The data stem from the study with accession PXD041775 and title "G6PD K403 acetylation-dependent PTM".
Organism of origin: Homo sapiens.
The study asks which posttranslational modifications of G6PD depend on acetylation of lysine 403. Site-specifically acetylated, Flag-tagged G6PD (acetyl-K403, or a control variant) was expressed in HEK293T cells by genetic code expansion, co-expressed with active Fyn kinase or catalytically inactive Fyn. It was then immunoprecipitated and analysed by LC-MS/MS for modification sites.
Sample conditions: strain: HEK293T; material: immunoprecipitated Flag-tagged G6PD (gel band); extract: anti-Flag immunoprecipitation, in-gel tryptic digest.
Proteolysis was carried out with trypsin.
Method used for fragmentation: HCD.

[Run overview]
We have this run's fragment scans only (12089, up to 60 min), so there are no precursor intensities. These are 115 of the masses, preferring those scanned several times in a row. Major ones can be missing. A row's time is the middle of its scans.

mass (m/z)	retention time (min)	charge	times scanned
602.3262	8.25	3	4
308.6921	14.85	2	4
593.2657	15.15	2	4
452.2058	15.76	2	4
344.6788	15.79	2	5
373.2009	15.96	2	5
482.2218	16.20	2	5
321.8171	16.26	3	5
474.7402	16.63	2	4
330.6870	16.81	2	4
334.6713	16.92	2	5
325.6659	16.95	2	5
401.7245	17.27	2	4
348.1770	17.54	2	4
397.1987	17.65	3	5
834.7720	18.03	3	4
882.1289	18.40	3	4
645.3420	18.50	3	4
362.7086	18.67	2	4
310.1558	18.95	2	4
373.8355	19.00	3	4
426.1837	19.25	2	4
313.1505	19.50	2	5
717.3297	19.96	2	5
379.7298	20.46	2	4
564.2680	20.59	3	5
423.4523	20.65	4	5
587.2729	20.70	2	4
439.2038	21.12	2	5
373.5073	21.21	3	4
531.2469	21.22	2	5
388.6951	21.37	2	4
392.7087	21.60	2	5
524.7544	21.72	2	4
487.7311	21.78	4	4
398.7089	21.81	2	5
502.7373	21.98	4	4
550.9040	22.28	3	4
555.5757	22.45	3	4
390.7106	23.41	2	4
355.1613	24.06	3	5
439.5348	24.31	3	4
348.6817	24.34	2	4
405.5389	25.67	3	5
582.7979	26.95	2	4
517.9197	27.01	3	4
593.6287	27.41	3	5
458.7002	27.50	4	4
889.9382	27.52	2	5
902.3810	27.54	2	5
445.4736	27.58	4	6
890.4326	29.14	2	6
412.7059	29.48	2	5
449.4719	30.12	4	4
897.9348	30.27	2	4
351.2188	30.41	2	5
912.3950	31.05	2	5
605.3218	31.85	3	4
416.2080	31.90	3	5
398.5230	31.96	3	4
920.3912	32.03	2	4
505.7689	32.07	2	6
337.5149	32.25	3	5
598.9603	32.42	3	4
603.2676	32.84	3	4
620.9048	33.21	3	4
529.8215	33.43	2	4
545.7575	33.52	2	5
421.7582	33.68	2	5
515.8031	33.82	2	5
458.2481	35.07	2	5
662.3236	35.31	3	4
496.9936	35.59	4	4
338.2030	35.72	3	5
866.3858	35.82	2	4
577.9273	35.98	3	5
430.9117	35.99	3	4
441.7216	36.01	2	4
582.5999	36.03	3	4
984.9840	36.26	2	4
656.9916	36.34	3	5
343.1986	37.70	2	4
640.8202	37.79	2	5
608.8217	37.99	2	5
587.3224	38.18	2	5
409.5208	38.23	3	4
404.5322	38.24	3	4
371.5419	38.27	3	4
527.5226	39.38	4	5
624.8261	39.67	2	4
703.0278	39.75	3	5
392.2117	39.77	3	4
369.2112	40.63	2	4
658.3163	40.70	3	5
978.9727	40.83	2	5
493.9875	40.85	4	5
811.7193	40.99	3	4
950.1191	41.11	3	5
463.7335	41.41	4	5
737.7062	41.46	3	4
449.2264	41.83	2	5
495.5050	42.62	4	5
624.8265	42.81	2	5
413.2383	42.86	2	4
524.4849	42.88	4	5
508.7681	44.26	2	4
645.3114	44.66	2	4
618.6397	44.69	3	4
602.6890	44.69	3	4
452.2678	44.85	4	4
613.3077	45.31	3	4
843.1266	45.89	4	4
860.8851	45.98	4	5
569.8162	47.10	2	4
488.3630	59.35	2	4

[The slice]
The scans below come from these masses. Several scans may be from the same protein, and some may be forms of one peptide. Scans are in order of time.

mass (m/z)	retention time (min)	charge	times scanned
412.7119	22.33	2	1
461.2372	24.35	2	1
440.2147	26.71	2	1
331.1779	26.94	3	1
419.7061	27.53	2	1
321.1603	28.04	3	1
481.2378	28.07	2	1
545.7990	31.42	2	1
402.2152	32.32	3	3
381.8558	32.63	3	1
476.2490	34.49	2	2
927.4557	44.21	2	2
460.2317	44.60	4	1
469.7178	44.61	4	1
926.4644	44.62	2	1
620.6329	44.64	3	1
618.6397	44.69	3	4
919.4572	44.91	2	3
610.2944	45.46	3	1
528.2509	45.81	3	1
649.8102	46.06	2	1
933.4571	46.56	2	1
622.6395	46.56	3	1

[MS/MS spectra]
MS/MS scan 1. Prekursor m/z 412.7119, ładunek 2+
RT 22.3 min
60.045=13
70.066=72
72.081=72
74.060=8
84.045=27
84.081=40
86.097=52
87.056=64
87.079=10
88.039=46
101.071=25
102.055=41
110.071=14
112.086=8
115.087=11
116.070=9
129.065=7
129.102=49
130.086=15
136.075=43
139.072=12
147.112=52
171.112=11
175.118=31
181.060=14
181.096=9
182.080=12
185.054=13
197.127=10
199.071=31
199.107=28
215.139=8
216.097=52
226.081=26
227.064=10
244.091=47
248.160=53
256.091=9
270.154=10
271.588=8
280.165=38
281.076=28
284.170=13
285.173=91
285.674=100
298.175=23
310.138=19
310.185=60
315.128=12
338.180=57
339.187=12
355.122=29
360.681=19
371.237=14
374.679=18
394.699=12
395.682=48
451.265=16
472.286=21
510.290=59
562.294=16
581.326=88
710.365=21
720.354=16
Matched peaks:
72.081  immonium V
74.060  immonium T
84.045  immonium E-H2O
84.081  immonium K-NH3
87.056  a1
102.055  immonium E
129.102  y1-H2O
130.086  y1-NH3
136.075  immonium Y
147.112  y1
216.097  a2
226.081  b2-H2O
227.064  b2-NH3
244.091  b2
248.160  y2
315.128  b3
510.290  y4
581.326  y5
710.365  y6
Ranked matches: {"NEAVYTK": "almost certain"}
From: Glucose-6-phosphate 1-dehydrogenase (G6PD, P11413)

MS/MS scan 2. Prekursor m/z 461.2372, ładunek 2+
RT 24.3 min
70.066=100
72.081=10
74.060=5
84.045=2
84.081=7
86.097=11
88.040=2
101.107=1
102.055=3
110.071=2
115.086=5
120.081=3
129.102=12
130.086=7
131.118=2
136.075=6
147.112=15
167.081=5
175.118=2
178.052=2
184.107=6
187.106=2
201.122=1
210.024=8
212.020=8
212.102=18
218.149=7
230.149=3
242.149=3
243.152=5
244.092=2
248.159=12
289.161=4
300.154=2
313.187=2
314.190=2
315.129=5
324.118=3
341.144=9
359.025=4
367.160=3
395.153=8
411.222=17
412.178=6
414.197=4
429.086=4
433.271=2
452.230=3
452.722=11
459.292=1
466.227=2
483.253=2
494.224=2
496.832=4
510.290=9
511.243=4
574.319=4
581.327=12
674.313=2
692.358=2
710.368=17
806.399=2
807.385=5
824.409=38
Compared with scan 1, this peptide measures about 97.05 Da heavier. The peaks in common include scan 1's y1, y2, y4, y5 and y6. Moved by the same mass: scan 1's b2 to 341.144 (b3 here), b3 to 412.178 (b4 here).
Matched peaks:
70.066  immonium P
72.081  immonium V
74.060  immonium T
84.045  immonium E-H2O
84.081  immonium K-NH3
101.107  immonium K
102.055  immonium E
129.102  y1-H2O
130.086  y1-NH3
136.075  immonium Y
147.112  y1
184.107  a2
212.102  b2
230.149  y2-H2O
244.092  internal-NE
248.159  y2
300.154  internal-EAV
315.129  internal-NEA
324.118  b3-NH3
341.144  b3
395.153  b4-NH3
411.222  y3
412.178  b4
414.197  internal-NEAV
452.230  prec-H2O++
452.722  prec-NH3++
494.224  b5-NH3
510.290  y4
581.327  y5
674.313  b6
692.358  y6-H2O
710.368  y6
806.399  y7-H2O
807.385  y7-NH3
824.409  y7
Ranked matches: {"PNEAVYTK": "almost certain"}
From: Glucose-6-phosphate 1-dehydrogenase (G6PD, P11413)

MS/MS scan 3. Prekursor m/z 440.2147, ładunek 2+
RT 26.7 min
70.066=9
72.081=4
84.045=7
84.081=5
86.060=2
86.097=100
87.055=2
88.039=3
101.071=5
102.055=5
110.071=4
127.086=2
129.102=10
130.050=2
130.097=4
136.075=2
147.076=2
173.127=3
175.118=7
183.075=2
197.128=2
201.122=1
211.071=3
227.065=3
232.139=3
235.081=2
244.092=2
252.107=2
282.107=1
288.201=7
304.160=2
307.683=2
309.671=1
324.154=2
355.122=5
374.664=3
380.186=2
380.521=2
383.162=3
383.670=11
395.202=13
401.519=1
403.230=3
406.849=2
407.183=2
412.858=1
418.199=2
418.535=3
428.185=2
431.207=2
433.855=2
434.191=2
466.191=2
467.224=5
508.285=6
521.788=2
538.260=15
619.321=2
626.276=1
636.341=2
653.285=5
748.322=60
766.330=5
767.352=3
Matched peaks:
70.066  immonium P
84.045  immonium E-H2O
86.097  immonium L/I
88.039  immonium D
102.055  immonium E
136.075  immonium Y
175.118  y1
304.160  y2
324.154  b3-H2O
374.664  y6-H2O++
383.670  y6++
431.207  prec-H2O++
467.224  y3
538.260  y4
653.285  y5
748.322  y6-H2O
766.330  y6
Ranked matches: {"LP(+15.99)DAYER": "highly likely"}
From: Glucose-6-phosphate 1-dehydrogenase (G6PD, P11413)

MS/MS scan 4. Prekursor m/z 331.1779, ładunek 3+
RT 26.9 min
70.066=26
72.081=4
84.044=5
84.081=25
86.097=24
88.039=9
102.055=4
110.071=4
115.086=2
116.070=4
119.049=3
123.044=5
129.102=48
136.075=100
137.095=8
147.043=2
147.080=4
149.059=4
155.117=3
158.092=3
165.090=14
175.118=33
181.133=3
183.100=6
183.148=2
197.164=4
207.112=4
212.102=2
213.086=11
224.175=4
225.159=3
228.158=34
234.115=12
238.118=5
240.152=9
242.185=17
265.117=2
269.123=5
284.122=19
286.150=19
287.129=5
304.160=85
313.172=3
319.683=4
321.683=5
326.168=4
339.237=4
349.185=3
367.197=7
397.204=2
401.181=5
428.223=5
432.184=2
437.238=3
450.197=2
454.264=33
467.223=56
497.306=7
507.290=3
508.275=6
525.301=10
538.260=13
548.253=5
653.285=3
Against scan 3, this peptide measures about 112.10 Da heavier. Shared peaks include scan 3's y1, y2, y3, y4 and y5.
Matched peaks:
70.066  immonium P
84.044  immonium E-H2O
84.081  immonium K-NH3
86.097  immonium L/I
88.039  immonium D
102.055  immonium E
136.075  immonium Y
158.092  y1-NH3
175.118  y1
213.086  internal-PD
224.175  b2-H2O
225.159  b2-NH3
234.115  y3++
242.185  b2
284.122  internal-PDA
286.150  y2-H2O
304.160  y2
326.168  internal-LPD
339.237  b3
397.204  internal-LPDA
437.238  b4-NH3
450.197  y3-NH3
454.264  b4
467.223  y3
497.306  a5
507.290  b5-H2O
508.275  b5-NH3
525.301  b5
538.260  y4
653.285  y5
Ranked matches: {"KLPDAYER": "almost certain"}
From: Glucose-6-phosphate 1-dehydrogenase (G6PD, P11413)

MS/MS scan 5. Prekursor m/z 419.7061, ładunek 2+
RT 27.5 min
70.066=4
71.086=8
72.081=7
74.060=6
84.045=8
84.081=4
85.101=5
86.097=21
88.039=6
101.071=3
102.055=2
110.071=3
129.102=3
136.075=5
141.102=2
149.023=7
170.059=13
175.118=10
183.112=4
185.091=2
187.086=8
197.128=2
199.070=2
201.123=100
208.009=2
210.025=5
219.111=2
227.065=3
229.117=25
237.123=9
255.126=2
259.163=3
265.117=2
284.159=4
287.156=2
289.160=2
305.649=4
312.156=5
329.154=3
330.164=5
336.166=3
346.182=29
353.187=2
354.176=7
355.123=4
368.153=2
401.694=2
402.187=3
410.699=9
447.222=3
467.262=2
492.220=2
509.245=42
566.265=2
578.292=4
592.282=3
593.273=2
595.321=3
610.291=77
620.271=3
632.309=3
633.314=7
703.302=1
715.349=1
Matched peaks:
74.060  immonium T
86.097  immonium L/I
88.039  a1
136.075  immonium Y
175.118  y1
201.123  a2
229.117  b2
237.123  internal-TY-CO
255.126  y4++
265.117  internal-TY
289.160  y2
305.649  y5++
312.156  b3-H2O
329.154  y3-NH3
330.164  b3
346.182  y3
353.187  y6-H2O++
410.699  prec-H2O++
492.220  y4-NH3
509.245  y4
592.282  y5-H2O
610.291  y5
Ranked matches: {"DLTYGNR": "almost certain"}
From: Glucose-6-phosphate 1-dehydrogenase (G6PD, P11413)

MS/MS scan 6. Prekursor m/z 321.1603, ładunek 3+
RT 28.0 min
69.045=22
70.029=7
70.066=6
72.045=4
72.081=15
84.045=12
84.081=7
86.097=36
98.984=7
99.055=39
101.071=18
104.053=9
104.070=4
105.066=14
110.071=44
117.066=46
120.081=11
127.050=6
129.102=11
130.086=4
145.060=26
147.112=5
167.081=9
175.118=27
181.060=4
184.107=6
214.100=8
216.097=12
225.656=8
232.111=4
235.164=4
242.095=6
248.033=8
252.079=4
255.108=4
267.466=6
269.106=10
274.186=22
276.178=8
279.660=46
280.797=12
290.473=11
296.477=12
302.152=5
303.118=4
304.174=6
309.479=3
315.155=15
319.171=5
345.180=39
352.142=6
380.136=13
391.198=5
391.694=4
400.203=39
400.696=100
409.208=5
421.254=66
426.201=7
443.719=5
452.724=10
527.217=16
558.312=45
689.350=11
Matched peaks:
72.081  immonium V
84.045  immonium Q-NH3
101.071  immonium Q
104.053  immonium M
110.071  immonium H
117.066  a2
120.081  immonium F
127.050  b2-H2O
145.060  b2
175.118  y1
216.097  internal-SQ
255.108  b3-H2O
269.106  internal-MH
274.186  y2
279.660  y4++
302.152  y7+++
315.155  prec-H2O+++
345.180  y5++
400.696  y6-NH3++
409.208  y6++
421.254  y3
443.719  y7-H2O++
452.724  y7++
558.312  y4
689.350  y5
Ranked matches: {"GSQMHFVR": "almost certain"}
From: Glucose-6-phosphate 1-dehydrogenase (G6PD, P11413)

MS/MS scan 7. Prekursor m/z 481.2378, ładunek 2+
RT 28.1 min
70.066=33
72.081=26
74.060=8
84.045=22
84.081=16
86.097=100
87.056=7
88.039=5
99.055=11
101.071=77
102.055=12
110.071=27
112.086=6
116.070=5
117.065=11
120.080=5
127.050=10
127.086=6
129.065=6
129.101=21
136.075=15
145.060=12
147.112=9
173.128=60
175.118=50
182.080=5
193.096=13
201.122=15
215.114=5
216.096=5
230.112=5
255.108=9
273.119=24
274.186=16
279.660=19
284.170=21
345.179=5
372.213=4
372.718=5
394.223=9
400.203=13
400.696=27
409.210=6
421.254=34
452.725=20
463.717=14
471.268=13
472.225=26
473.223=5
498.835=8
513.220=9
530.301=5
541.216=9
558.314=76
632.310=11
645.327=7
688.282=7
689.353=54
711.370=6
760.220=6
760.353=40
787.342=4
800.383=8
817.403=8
The same neutral mass as scan 6, at another charge and at about the same time. Recurring here: scan 6's y2, y3, y4, y4++, y5, y5++, y6++ and y7++.
Matched peaks:
72.081  immonium V
84.045  immonium Q-NH3
101.071  immonium Q
110.071  immonium H
112.086  immonium R-NH3
117.065  a2
120.080  immonium F
127.050  b2-H2O
145.060  b2
175.118  y1
216.096  internal-SQ
255.108  b3-H2O
273.119  b3
274.186  y2
279.660  y4++
345.179  y5++
400.696  y6-NH3++
409.210  y6++
421.254  y3
452.725  y7++
472.225  prec-H2O++
513.220  a5
541.216  b5
558.314  y4
688.282  b6
689.353  y5
800.383  y6-NH3
817.403  y6
Ranked matches: {"GSQMHFVR": "almost certain"}
From: Glucose-6-phosphate 1-dehydrogenase (G6PD, P11413)

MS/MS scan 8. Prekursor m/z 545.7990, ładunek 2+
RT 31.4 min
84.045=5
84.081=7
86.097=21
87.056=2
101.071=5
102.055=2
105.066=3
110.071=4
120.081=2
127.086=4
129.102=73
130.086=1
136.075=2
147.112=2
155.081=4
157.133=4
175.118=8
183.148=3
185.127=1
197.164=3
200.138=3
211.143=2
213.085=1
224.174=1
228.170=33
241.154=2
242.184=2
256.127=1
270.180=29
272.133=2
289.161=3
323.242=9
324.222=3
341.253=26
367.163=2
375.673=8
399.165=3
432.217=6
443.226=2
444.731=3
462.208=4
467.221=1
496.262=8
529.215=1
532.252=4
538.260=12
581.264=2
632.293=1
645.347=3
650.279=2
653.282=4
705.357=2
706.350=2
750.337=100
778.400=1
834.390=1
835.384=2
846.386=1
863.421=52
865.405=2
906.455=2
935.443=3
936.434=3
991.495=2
Compared with scan 4, this peptide measures about 99.07 Da heavier. Recurring here: scan 4's y1, y3, y4 and y5. Moved by the same mass: that scan's b2 to 341.253 (b3 here).
Matched peaks:
84.045  immonium E-H2O
84.081  immonium K-NH3
86.097  immonium L/I
102.055  immonium E
136.075  immonium Y
175.118  y1
211.143  b2-NH3
213.085  internal-PD
228.170  b2
242.184  internal-KL
323.242  b3-H2O
341.253  b3
367.163  y6-NH3++
375.673  y6++
432.217  y7++
467.221  y3
496.262  y8++
538.260  y4
653.282  y5
750.337  y6
863.421  y7
Ranked matches: {"VKLPDAYER": "almost certain"}
From: Glucose-6-phosphate 1-dehydrogenase (G6PD, P11413)

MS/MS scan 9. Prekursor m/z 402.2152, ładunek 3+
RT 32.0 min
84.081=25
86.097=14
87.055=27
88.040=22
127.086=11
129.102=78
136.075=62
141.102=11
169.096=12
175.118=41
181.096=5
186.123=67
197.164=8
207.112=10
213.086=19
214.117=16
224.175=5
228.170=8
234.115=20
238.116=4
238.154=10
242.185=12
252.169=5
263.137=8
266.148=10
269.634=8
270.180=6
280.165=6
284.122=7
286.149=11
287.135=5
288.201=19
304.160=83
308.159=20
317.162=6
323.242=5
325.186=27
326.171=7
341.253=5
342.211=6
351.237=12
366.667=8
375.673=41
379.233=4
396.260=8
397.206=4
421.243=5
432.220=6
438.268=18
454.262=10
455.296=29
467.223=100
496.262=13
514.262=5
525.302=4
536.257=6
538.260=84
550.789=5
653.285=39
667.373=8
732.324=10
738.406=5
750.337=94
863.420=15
Compared with scan 8, the neutral mass is about 114.04 Da heavier. Shared peaks include that scan's y1, y3, y4, y5, y6, y6++, y7 and y8++. Moved by the same mass: that scan's b2 to 342.211 (b3 here), b3 to 455.296 (b4 here).
Matched peaks:
84.081  immonium K-NH3
86.097  immonium L/I
87.055  a1
88.040  immonium D
136.075  immonium Y
175.118  y1
186.123  a2
213.086  internal-PD
214.117  b2
228.170  internal-VK
234.115  y3++
242.185  internal-KL
269.634  y4++
284.122  internal-PDA
286.149  y2-H2O
287.135  y2-NH3
304.160  y2
325.186  b3-NH3
326.171  internal-LPD
341.253  internal-VKL
342.211  b3
366.667  y6-H2O++
375.673  y6++
397.206  internal-LPDA
438.268  b4-NH3
454.262  internal-KLPD
455.296  b4
467.223  y3
496.262  y8++
538.260  y4
653.285  y5
667.373  b6
732.324  y6-H2O
738.406  b7
750.337  y6
863.420  y7
Ranked matches: {"NVKLPDAYER": "almost certain"}
From: Glucose-6-phosphate 1-dehydrogenase (G6PD, P11413)

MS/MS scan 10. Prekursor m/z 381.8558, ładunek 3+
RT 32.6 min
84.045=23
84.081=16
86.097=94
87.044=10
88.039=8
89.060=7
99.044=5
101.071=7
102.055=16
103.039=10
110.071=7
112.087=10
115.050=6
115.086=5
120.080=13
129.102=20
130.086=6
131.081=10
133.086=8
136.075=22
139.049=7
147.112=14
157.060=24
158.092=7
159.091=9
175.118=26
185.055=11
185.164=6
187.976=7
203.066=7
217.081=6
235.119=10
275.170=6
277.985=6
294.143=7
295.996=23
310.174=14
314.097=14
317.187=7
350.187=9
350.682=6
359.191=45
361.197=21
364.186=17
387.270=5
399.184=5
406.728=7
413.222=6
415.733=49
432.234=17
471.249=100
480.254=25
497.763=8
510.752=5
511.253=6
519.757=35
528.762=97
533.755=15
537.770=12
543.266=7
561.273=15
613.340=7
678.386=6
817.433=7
Matched peaks:
84.045  immonium E-H2O
86.097  immonium L/I
88.039  immonium D
102.055  immonium E
112.087  immonium R-NH3
158.092  y1-NH3
159.091  immonium W
175.118  y1
185.055  b2-H2O
203.066  b2
314.097  b3
350.187  y5-H2O++
350.682  y5-NH3++
359.191  y5++
361.197  y2
406.728  y6-H2O++
415.733  y6++
432.234  y3
471.249  y7++
519.757  y8-H2O++
528.762  y8++
543.266  y4-H2O
561.273  y4
Ranked matches: {"SDE(-18.01)LREAWR": "more likely than not", "SD(-18.01)ELREAWR": "less likely"}
Same sequence; the site is what is uncertain.
From: Glucose-6-phosphate 1-dehydrogenase (G6PD, P11413)

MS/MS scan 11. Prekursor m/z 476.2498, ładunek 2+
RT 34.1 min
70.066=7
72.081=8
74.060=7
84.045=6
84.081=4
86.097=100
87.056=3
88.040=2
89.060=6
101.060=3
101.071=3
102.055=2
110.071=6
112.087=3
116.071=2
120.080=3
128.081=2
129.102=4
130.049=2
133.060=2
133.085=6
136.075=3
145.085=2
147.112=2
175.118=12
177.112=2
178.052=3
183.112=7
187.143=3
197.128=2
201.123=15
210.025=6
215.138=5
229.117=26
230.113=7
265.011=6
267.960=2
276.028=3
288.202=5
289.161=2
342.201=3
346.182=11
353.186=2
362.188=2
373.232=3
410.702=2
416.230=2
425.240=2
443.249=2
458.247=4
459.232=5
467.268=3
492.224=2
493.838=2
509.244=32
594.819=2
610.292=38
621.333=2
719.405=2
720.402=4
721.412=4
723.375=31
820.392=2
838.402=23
Compared with scan 5, the neutral mass is about 113.09 Da heavier. Recurring here: that scan's y1, y2, y3, y4 and y5. Moved by the same mass, divided by the ion's charge: that scan's b2 to 342.201 (b3 here), b3 to 443.249 (b4 here), y5++ to 362.188 (y6++ here).
Matched peaks:
74.060  immonium T
86.097  immonium L/I
87.056  immonium N
88.040  immonium D
112.087  immonium R-NH3
136.075  immonium Y
175.118  y1
187.143  internal-LT-CO
197.128  internal-LT-H2O
201.123  a2
215.138  internal-LT
229.117  b2
289.161  y2
342.201  b3
346.182  y3
353.186  y6-H2O++
362.188  y6++
410.702  y7-H2O++
425.240  b4-H2O
443.249  b4
509.244  y4
610.292  y5
723.375  y6
820.392  y7-H2O
838.402  y7
Ranked matches: {"LDLTYGNR": "almost certain"}
From: Glucose-6-phosphate 1-dehydrogenase (G6PD, P11413)

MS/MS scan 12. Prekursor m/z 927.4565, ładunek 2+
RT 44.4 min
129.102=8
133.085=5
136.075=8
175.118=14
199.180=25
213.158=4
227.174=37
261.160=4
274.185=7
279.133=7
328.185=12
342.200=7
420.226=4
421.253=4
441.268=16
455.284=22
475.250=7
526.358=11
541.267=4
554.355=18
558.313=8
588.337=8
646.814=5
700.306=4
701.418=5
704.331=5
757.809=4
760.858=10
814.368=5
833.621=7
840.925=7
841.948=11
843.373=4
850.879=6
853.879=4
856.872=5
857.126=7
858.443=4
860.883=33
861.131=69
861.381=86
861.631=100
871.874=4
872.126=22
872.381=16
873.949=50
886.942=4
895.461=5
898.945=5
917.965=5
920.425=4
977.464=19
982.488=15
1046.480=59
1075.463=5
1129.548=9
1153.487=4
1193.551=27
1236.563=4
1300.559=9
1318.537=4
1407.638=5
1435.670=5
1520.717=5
Against scan 7, this peptide measures about 892.44 Da heavier. Shared peaks include that scan's y1, y2, y3 and y4.
Matched peaks:
175.118  y1
199.180  a2
227.174  b2
274.185  y2
421.253  y3
455.284  b4
526.358  a5
554.355  b5
558.313  y4
700.306  y11++
701.418  b6
814.368  y13++
1153.487  y9
1300.559  y10
Ranked matches: {"LILDVFC(+57.02)GSQM(+31.99)HFVR": "highly likely"}
From: Glucose-6-phosphate 1-dehydrogenase (G6PD, P11413)

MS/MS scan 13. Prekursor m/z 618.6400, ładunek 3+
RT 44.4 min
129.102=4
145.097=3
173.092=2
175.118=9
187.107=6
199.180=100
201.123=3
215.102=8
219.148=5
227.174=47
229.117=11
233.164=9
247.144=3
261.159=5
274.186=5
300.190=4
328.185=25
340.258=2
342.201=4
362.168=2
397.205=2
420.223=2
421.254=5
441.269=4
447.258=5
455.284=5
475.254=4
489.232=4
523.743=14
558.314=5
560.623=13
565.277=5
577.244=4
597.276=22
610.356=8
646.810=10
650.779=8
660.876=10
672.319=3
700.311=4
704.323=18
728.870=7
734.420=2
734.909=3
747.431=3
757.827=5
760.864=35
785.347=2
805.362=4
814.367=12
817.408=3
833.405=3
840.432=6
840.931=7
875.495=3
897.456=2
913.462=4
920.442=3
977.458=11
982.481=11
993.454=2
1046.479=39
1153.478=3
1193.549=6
The same neutral mass as scan 12, in a different charge state and at about the same time. Shared peaks include scan 12's b4, y1, y2, y3, y4, y9, y11++ and y13++.
Matched peaks:
175.118  y1
187.107  internal-DV-CO
199.180  a2
201.123  internal-LD-CO
215.102  internal-DV
219.148  internal-VF-CO
227.174  b2
229.117  internal-LD
247.144  internal-VF
274.186  y2
328.185  internal-LDV
340.258  b3
342.201  internal-ILD
362.168  internal-DVF
421.254  y3
441.269  internal-ILDV
455.284  b4
475.254  internal-LDVF
558.314  y4
577.244  y9++
650.779  y10++
700.311  y11++
757.827  y12++
805.362  y13-H2O++
814.367  y13++
993.454  y8
1153.478  y9
Ranked matches: {"LILDVFC(+57.02)GSQM(+31.99)HFVR": "more likely than not"}
From: Glucose-6-phosphate 1-dehydrogenase (G6PD, P11413), if the peptide is right

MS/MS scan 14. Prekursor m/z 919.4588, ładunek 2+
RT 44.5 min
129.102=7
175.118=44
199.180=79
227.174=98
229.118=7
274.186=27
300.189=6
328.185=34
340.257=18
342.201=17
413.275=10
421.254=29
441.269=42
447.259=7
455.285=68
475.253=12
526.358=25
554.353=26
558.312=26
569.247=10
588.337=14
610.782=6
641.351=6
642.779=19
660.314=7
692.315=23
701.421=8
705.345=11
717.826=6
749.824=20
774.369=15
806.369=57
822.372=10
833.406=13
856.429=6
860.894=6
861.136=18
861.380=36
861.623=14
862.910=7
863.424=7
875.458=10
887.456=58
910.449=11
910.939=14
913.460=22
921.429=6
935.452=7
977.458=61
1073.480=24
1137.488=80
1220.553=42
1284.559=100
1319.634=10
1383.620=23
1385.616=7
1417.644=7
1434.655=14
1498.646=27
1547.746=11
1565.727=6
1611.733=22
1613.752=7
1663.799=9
Relative to scan 12, the neutral mass is about 16.00 Da lighter. Shared peaks include that scan's b2, b4, b5, b6, y1, y2, y3 and y4. Moved by the same mass, divided by the ion's charge: scan 12's y9 to 1137.488, y10 to 1284.559, y11++ to 692.315, y13++ to 806.369.
Matched peaks:
175.118  y1
199.180  a2
227.174  b2
229.118  internal-LD
274.186  y2
328.185  internal-LDV
340.257  b3
342.201  internal-ILD
421.254  y3
441.269  internal-ILDV
455.285  b4
475.253  internal-LDVF
526.358  a5
554.353  b5
558.312  y4
569.247  y9++
610.782  y10-CH4SO++
641.351  y5-CH4SO
642.779  y10++
660.314  y11-CH4SO++
692.315  y11++
701.421  b6
705.345  y5
717.826  y12-CH4SO++
749.824  y12++
774.369  y13-CH4SO++
806.369  y13++
833.406  y6
862.910  y14++
887.456  prec-CH4SO++
910.449  prec-H2O++
910.939  prec-NH3++
913.460  y8-CH4SO
977.458  y8
1137.488  y9
1220.553  y10-CH4SO
1284.559  y10
1319.634  y11-CH4SO
1383.620  y11
1417.644  b12
1434.655  y12-CH4SO
1498.646  y12
1611.733  y13
1663.799  b14
Ranked matches: {"LILDVFC(+57.02)GSQM(+15.99)HFVR": "almost certain"}
From: Glucose-6-phosphate 1-dehydrogenase (G6PD, P11413)

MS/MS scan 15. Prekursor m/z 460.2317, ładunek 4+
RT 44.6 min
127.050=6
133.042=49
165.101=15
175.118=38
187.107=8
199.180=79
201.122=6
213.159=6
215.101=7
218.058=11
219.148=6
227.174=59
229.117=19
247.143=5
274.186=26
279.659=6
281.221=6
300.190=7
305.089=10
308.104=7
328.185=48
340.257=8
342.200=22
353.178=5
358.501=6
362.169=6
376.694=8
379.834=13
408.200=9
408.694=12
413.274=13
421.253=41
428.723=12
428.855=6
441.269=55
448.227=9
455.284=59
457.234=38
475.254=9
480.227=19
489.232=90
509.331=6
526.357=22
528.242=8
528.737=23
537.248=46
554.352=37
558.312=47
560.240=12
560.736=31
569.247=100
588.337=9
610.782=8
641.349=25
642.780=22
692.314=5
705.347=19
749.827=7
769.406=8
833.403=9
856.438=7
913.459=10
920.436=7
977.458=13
Same neutral mass as scan 14, at another charge and at about the same time. Recurring here: that scan's y4, y5, y6, y8, y9++, y10++, y11++ and y12++.
Matched peaks:
133.042  immonium C(cam)
175.118  y1
187.107  internal-DV-CO
199.180  a2
201.122  internal-LD-CO
215.101  internal-DV
218.058  internal-C(+57.02)G
219.148  internal-VF-CO
227.174  b2
229.117  internal-LD
247.143  internal-VF
274.186  y2
279.659  y4++
305.089  internal-C(+57.02)GS
308.104  internal-FC(+57.02)
328.185  internal-LDV
340.257  b3
342.200  internal-ILD
353.178  y5++
362.169  internal-DVF
379.834  y9+++
408.694  y6-NH3++
421.253  y3
428.855  y10+++
441.269  internal-ILDV
455.284  b4
457.234  y8-CH4SO++
475.254  internal-LDVF
480.227  y8-H2O++
489.232  y8++
526.357  a5
537.248  y9-CH4SO++
554.352  b5
558.312  y4
560.240  y9-H2O++
560.736  y9-NH3++
569.247  y9++
610.782  y10-CH4SO++
641.349  y5-CH4SO
642.780  y10++
692.314  y11++
705.347  y5
749.827  y12++
769.406  y6-CH4SO
833.403  y6
856.438  y7-CH4SO
913.459  y8-CH4SO
920.436  y7
977.458  y8
Ranked matches: {"LILDVFC(+57.02)GSQM(+15.99)HFVR": "almost certain"}
From: Glucose-6-phosphate 1-dehydrogenase (G6PD, P11413)

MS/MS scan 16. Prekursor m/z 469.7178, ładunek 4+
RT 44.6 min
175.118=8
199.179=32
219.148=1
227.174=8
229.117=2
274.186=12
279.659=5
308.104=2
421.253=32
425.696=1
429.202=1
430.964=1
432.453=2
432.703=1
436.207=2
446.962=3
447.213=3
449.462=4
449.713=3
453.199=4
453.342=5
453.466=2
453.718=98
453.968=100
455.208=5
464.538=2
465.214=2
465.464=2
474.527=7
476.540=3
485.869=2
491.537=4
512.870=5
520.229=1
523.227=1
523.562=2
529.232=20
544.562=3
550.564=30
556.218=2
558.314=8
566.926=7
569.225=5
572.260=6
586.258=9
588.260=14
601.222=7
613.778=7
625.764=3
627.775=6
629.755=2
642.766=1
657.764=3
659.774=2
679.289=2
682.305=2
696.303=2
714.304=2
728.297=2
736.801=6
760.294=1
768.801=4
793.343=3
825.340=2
Against scan 14, this peptide measures about 37.94 Da heavier. Shared peaks include scan 14's b2, y1, y2, y3 and y4. Moved by the same mass, divided by the ion's charge: that scan's y12++ to 768.801, y13++ to 825.340.
Matched peaks:
175.118  y1
199.179  a2
227.174  b2
274.186  y2
279.659  y4++
421.253  y3
453.718  prec-CH4SO++++
453.968  prec-CH4SO++++ iso1
465.214  prec-H2O++++
465.464  prec-NH3++++
512.870  y12+++
550.564  y13+++
558.314  y4
588.260  y14+++
728.297  b12++
736.801  y12-CH4SO++
760.294  y12-NH3++
768.801  y12++
793.343  y13-CH4SO++
825.340  y13++
Ranked matches: {"LILDVFC(+57.02)GSQM(+15.99)HFVR plus a calcium ion in place of two protons (+37.947 Da), site not determined": "highly likely"}
From: Glucose-6-phosphate 1-dehydrogenase (G6PD, P11413)

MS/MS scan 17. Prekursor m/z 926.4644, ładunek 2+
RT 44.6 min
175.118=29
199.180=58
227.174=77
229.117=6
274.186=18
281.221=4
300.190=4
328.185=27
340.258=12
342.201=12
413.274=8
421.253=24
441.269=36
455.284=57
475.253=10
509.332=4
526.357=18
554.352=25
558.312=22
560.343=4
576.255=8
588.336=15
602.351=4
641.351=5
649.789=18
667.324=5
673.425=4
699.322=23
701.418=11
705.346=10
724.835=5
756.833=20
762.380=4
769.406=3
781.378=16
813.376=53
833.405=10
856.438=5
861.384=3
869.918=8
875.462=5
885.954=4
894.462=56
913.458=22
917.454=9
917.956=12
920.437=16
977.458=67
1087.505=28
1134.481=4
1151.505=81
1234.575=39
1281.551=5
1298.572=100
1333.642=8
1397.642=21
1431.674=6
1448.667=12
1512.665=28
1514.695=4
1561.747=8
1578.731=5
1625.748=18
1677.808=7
Relative to scan 14, this peptide measures about 14.01 Da heavier. Shared peaks include that scan's b6, y1, y2, y3, y4, y5, y6 and y8. Moved by the same mass, divided by the ion's charge: scan 14's b12 to 1431.674, b14 to 1677.808, y9 to 1151.505, y9++ to 576.255, y10 to 1298.572.
Matched peaks:
175.118  y1
199.180  a2
227.174  b2
229.117  internal-LD
274.186  y2
328.185  internal-LDV
340.258  b3
342.201  internal-ILD
421.253  y3
441.269  internal-ILDV
455.284  b4
475.253  internal-LDVF
526.357  a5
554.352  b5
558.312  y4
576.255  y9++
641.351  y5-CH4SO
649.789  y10++
667.324  y11-CH4SO++
673.425  a6
699.322  y11++
701.418  b6
705.346  y5
724.835  y12-CH4SO++
756.833  y12++
769.406  y6-CH4SO
781.378  y13-CH4SO++
813.376  y13++
833.405  y6
856.438  y7-CH4SO
869.918  y14++
875.462  b7
894.462  prec-CH4SO++
913.458  y8-CH4SO
917.454  prec-H2O++
917.956  prec-NH3++
920.437  y7
977.458  y8
1087.505  y9-CH4SO
1134.481  y9-NH3
1151.505  y9
1234.575  y10-CH4SO
1281.551  y10-NH3
1298.572  y10
1333.642  y11-CH4SO
1397.642  y11
1431.674  b12
1448.667  y12-CH4SO
1512.665  y12
1561.747  y13-CH4SO
1578.731  b13
1625.748  y13
1677.808  b14
Ranked matches: {"LILDVFC(+71.04)GSQM(+15.99)HFVR": "highly likely"}
From: Glucose-6-phosphate 1-dehydrogenase (G6PD, P11413)

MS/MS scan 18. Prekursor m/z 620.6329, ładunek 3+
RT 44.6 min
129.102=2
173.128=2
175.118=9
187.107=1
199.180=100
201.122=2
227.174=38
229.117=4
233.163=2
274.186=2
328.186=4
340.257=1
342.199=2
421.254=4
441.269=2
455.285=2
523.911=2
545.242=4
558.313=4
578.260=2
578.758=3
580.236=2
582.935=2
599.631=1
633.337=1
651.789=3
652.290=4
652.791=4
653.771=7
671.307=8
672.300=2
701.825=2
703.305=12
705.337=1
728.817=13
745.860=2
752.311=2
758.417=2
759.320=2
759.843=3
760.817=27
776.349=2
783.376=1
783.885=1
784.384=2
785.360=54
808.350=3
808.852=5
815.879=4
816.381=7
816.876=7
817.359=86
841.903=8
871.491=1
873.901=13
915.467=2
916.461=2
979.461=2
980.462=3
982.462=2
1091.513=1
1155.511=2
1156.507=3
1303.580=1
Matched peaks: none
Ranked matches: unassigned

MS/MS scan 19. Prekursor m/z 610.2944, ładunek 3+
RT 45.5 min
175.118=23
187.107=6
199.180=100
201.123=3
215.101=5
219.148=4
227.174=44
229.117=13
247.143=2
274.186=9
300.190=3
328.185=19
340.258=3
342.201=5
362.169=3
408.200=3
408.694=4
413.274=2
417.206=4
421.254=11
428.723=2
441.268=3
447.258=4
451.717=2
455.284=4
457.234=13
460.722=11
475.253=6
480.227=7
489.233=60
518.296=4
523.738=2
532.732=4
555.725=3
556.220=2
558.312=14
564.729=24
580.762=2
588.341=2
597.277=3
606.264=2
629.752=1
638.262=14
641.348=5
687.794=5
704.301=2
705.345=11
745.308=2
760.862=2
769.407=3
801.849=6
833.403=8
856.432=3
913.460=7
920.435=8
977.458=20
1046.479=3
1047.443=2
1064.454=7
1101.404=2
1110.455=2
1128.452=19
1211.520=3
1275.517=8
Relative to scan 15, the neutral mass is about 9.04 Da lighter. Recurring here: that scan's y2, y3, y4, y5, y6, y7, y8 and y8++. Shifted by that mass, divided by the ion's charge: scan 15's y9++ to 564.729, y10++ to 638.262, y11++ to 687.794, y12++ to 745.308.
Matched peaks:
175.118  y1
187.107  internal-DV-CO
199.180  a2
201.123  internal-LD-CO
215.101  internal-DV
219.148  internal-VF-CO
227.174  b2
229.117  internal-LD
247.143  internal-VF
274.186  y2
328.185  internal-LDV
340.258  b3
342.201  internal-ILD
362.169  internal-DVF
408.694  y6-NH3++
417.206  y6++
421.254  y3
428.723  y7-CH4SO++
441.268  internal-ILDV
451.717  y7-H2O++
455.284  b4
457.234  y8-CH4SO++
460.722  y7++
475.253  internal-LDVF
480.227  y8-H2O++
489.233  y8++
532.732  y9-CH4SO++
555.725  y9-H2O++
556.220  y9-NH3++
558.312  y4
564.729  y9++
606.264  y10-CH4SO++
629.752  y10-NH3++
638.262  y10++
641.348  y5-CH4SO
687.794  y11++
705.345  y5
745.308  y12++
769.407  y6-CH4SO
801.849  y13++
833.403  y6
913.460  y8-CH4SO
920.435  y7
977.458  y8
1064.454  y9-CH4SO
1128.452  y9
1211.520  y10-CH4SO
1275.517  y10
Ranked matches: {"LILDVFC(+47.98)GSQM(+15.99)HFVR": "highly likely"}
From: Glucose-6-phosphate 1-dehydrogenase (G6PD, P11413)

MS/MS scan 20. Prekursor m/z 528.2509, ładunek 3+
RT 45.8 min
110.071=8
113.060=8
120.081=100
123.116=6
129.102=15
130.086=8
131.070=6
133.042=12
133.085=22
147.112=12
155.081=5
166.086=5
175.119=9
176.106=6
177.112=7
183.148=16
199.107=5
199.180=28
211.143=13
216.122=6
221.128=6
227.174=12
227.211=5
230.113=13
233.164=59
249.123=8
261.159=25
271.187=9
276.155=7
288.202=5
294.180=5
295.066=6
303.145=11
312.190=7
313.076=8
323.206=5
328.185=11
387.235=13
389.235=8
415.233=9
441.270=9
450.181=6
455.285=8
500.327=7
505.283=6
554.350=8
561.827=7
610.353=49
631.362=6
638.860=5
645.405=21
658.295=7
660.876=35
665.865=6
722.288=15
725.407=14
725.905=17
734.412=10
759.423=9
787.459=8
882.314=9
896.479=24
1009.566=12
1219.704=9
Compared with scan 15, this peptide measures about 255.17 Da lighter. Recurring here: that scan's b2, b4 and b5. Shifted by that mass: scan 15's y3 to 166.086 (y1 here), y4 to 303.145 (y2 here), y5 to 450.181 (y3 here), y8 to 722.288 (y6 here).
Matched peaks:
110.071  immonium H
120.081  immonium F
133.042  immonium C(cam)
166.086  y1
199.180  a2
227.174  b2
303.145  y2
328.185  internal-LDV
441.270  internal-ILDV
450.181  y3
455.285  b4
554.350  b5
658.295  y6-CH4SO
722.288  y6
882.314  y7
Ranked matches: {"LILDVFC(+57.02)GSQM(+15.99)HF": "highly likely"}
From: Glucose-6-phosphate 1-dehydrogenase (G6PD, P11413)

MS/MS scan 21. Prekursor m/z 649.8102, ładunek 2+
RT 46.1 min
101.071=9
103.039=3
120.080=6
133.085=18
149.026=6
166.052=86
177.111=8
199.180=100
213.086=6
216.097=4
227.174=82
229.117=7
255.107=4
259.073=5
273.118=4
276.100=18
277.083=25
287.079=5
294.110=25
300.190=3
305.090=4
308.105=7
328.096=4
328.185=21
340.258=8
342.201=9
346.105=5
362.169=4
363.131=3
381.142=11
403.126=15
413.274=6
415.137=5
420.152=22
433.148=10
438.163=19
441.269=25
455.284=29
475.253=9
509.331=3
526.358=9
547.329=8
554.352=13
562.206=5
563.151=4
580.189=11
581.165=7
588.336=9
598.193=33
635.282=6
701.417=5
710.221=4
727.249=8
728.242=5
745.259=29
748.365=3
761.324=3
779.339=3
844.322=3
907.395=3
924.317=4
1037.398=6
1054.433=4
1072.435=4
Against scan 20, the neutral mass is about 284.13 Da lighter. The peaks in common include scan 20's b2, b4 and b5. Shifted by that mass: that scan's y3 to 166.052 (y1 here), y6 to 438.163 (y4 here), y7 to 598.193 (y5 here).
Matched peaks:
101.071  immonium Q
120.080  immonium F
166.052  y1
199.180  a2
216.097  internal-SQ
227.174  b2
229.117  internal-LD
255.107  internal-GSQ-H2O
273.118  internal-GSQ
276.100  y2-H2O
277.083  y2-NH3
287.079  internal-C(+57.02)GS-H2O
294.110  y2
305.090  internal-C(+57.02)GS
308.105  internal-FC(+57.02)
328.185  internal-LDV
340.258  b3
342.201  internal-ILD
362.169  internal-DVF
363.131  y3-H2O
381.142  y3
420.152  y4-H2O
433.148  internal-C(+57.02)GSQ
438.163  y4
441.269  internal-ILDV
455.284  b4
475.253  internal-LDVF
526.358  a5
554.352  b5
581.165  y5-NH3
598.193  y5
701.417  b6
727.249  y6-H2O
745.259  y6
844.322  y7
1054.433  y9-H2O
1072.435  y9
Ranked matches: {"LILDVFC(+57.02)GSQM(+15.99)": "almost certain"}
From: Glucose-6-phosphate 1-dehydrogenase (G6PD, P11413)

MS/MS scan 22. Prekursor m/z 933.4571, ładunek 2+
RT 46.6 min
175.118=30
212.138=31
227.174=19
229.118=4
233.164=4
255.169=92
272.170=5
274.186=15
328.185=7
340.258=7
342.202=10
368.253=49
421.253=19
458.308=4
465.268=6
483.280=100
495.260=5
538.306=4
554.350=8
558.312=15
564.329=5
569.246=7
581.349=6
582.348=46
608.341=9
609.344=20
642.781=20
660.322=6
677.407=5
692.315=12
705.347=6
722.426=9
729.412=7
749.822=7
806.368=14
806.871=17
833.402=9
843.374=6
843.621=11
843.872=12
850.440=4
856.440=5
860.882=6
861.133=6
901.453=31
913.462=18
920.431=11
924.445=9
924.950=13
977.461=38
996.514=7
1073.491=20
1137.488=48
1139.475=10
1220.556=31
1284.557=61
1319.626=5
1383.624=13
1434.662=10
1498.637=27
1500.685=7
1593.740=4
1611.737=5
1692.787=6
Against scan 14, the neutral mass is about 28.00 Da heavier. Shared peaks include scan 14's y10, y10++, y11, y11++, y12, y12++, y13 and y13++. Shifted by that mass: scan 14's b2 to 255.169, b3 to 368.253, b4 to 483.280, b5 to 582.348, b6 to 729.412.
Matched peaks:
175.118  y1
227.174  a2
229.118  internal-LD
255.169  b2
274.186  y2
328.185  internal-LDV
340.258  a3
342.202  internal-ILD
368.253  b3
421.253  y3
465.268  b4-H2O
483.280  b4
554.350  a5
558.312  y4
569.246  y9++
582.348  b5
642.781  y10++
692.315  y11++
705.347  y5
729.412  b6
749.822  y12++
806.368  y13++
806.871  y13++ iso1
833.402  y6
856.440  y7-CH4SO
901.453  prec-CH4SO++
913.462  y8-CH4SO
920.431  y7
924.445  prec-H2O++
924.950  prec-H2O++ iso1
977.461  y8
1073.491  y9-CH4SO
1137.488  y9
1220.556  y10-CH4SO
1284.557  y10
1319.626  y11-CH4SO
1383.624  y11
1498.637  y12
1611.737  y13
Ranked matches: {"(+27.99)-LILDVFC(+57.02)GSQM(+15.99)HFVR": "highly likely"}
From: Glucose-6-phosphate 1-dehydrogenase (G6PD, P11413)

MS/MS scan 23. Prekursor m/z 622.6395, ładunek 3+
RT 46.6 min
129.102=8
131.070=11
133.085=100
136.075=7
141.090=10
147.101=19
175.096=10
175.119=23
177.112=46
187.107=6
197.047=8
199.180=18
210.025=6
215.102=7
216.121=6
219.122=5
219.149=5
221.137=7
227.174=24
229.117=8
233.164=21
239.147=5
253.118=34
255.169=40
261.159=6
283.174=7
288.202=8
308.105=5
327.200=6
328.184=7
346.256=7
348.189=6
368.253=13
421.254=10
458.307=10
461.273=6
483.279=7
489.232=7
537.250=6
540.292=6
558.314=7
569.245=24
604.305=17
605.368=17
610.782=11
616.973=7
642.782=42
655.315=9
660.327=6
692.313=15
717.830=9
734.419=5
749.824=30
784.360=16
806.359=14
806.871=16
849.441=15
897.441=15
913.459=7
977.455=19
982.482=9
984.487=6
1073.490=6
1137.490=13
The same neutral mass as scan 22, in a different charge state and at about the same time. The peaks in common include scan 22's y4, y8, y9, y9++, y10++, y11++, y12++ and y13++.
Matched peaks:
175.119  y1
227.174  a2
255.169  b2
328.184  internal-LDV
368.253  b3
421.254  y3
483.279  b4
489.232  y8++
537.250  y9-CH4SO++
558.314  y4
569.245  y9++
610.782  y10-CH4SO++
642.782  y10++
692.313  y11++
717.830  y12-CH4SO++
749.824  y12++
806.359  y13++
913.459  y8-CH4SO
977.455  y8
1073.490  y9-CH4SO
1137.490  y9
Ranked matches: {"(+27.99)-LILDVFC(+57.02)GSQM(+15.99)HFVR": "more likely than not"}
From: Glucose-6-phosphate 1-dehydrogenase (G6PD, P11413), if the peptide is right

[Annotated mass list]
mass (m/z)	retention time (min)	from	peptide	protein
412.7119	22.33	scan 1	NEAVYTK	G6PD
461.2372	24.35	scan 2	PNEAVYTK	G6PD
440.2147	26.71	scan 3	LP(+15.99)DAYER	G6PD
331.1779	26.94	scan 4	KLPDAYER	G6PD
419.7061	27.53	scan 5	DLTYGNR	G6PD
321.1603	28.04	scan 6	GSQMHFVR	G6PD
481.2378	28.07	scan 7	GSQMHFVR	G6PD
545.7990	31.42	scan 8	VKLPDAYER	G6PD
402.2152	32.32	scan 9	NVKLPDAYER	G6PD
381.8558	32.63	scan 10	SDE(-18.01)LREAWR (site uncertain)	G6PD
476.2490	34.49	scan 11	LDLTYGNR	G6PD
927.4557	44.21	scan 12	LILDVFC(+57.02)GSQM(+31.99)HFVR	G6PD
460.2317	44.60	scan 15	LILDVFC(+57.02)GSQM(+15.99)HFVR	G6PD
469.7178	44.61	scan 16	LILDVFC(+57.02)GSQM(+15.99)HFVR + a calcium ion in place of two protons (+37.947 Da) (site open)	G6PD
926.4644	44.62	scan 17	LILDVFC(+71.04)GSQM(+15.99)HFVR	G6PD
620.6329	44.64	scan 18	unassigned	-
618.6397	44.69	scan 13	LILDVFC(+57.02)GSQM(+31.99)HFVR (uncertain)	G6PD, if the peptide is right
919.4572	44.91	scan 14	LILDVFC(+57.02)GSQM(+15.99)HFVR	G6PD
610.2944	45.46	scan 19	LILDVFC(+47.98)GSQM(+15.99)HFVR	G6PD
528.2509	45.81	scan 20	LILDVFC(+57.02)GSQM(+15.99)HF	G6PD
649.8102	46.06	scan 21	LILDVFC(+57.02)GSQM(+15.99)	G6PD
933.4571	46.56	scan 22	(+27.99)-LILDVFC(+57.02)GSQM(+15.99)HFVR	G6PD
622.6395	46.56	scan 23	(+27.99)-LILDVFC(+57.02)GSQM(+15.99)HFVR (uncertain)	G6PD, if the peptide is right

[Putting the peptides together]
- Scans 1, 2, 3, 4, 5, 6, 7, 8, 9, 10, 11, 12, 14, 15, 16, 17, 19, 20, 21 and 22: 13 peptides of Glucose-6-phosphate 1-dehydrogenase (G6PD, P11413). These scans cover residues 396-403, 420-427 and 430-463 of its 515 residues. Scans 13 and 23 may belong here too.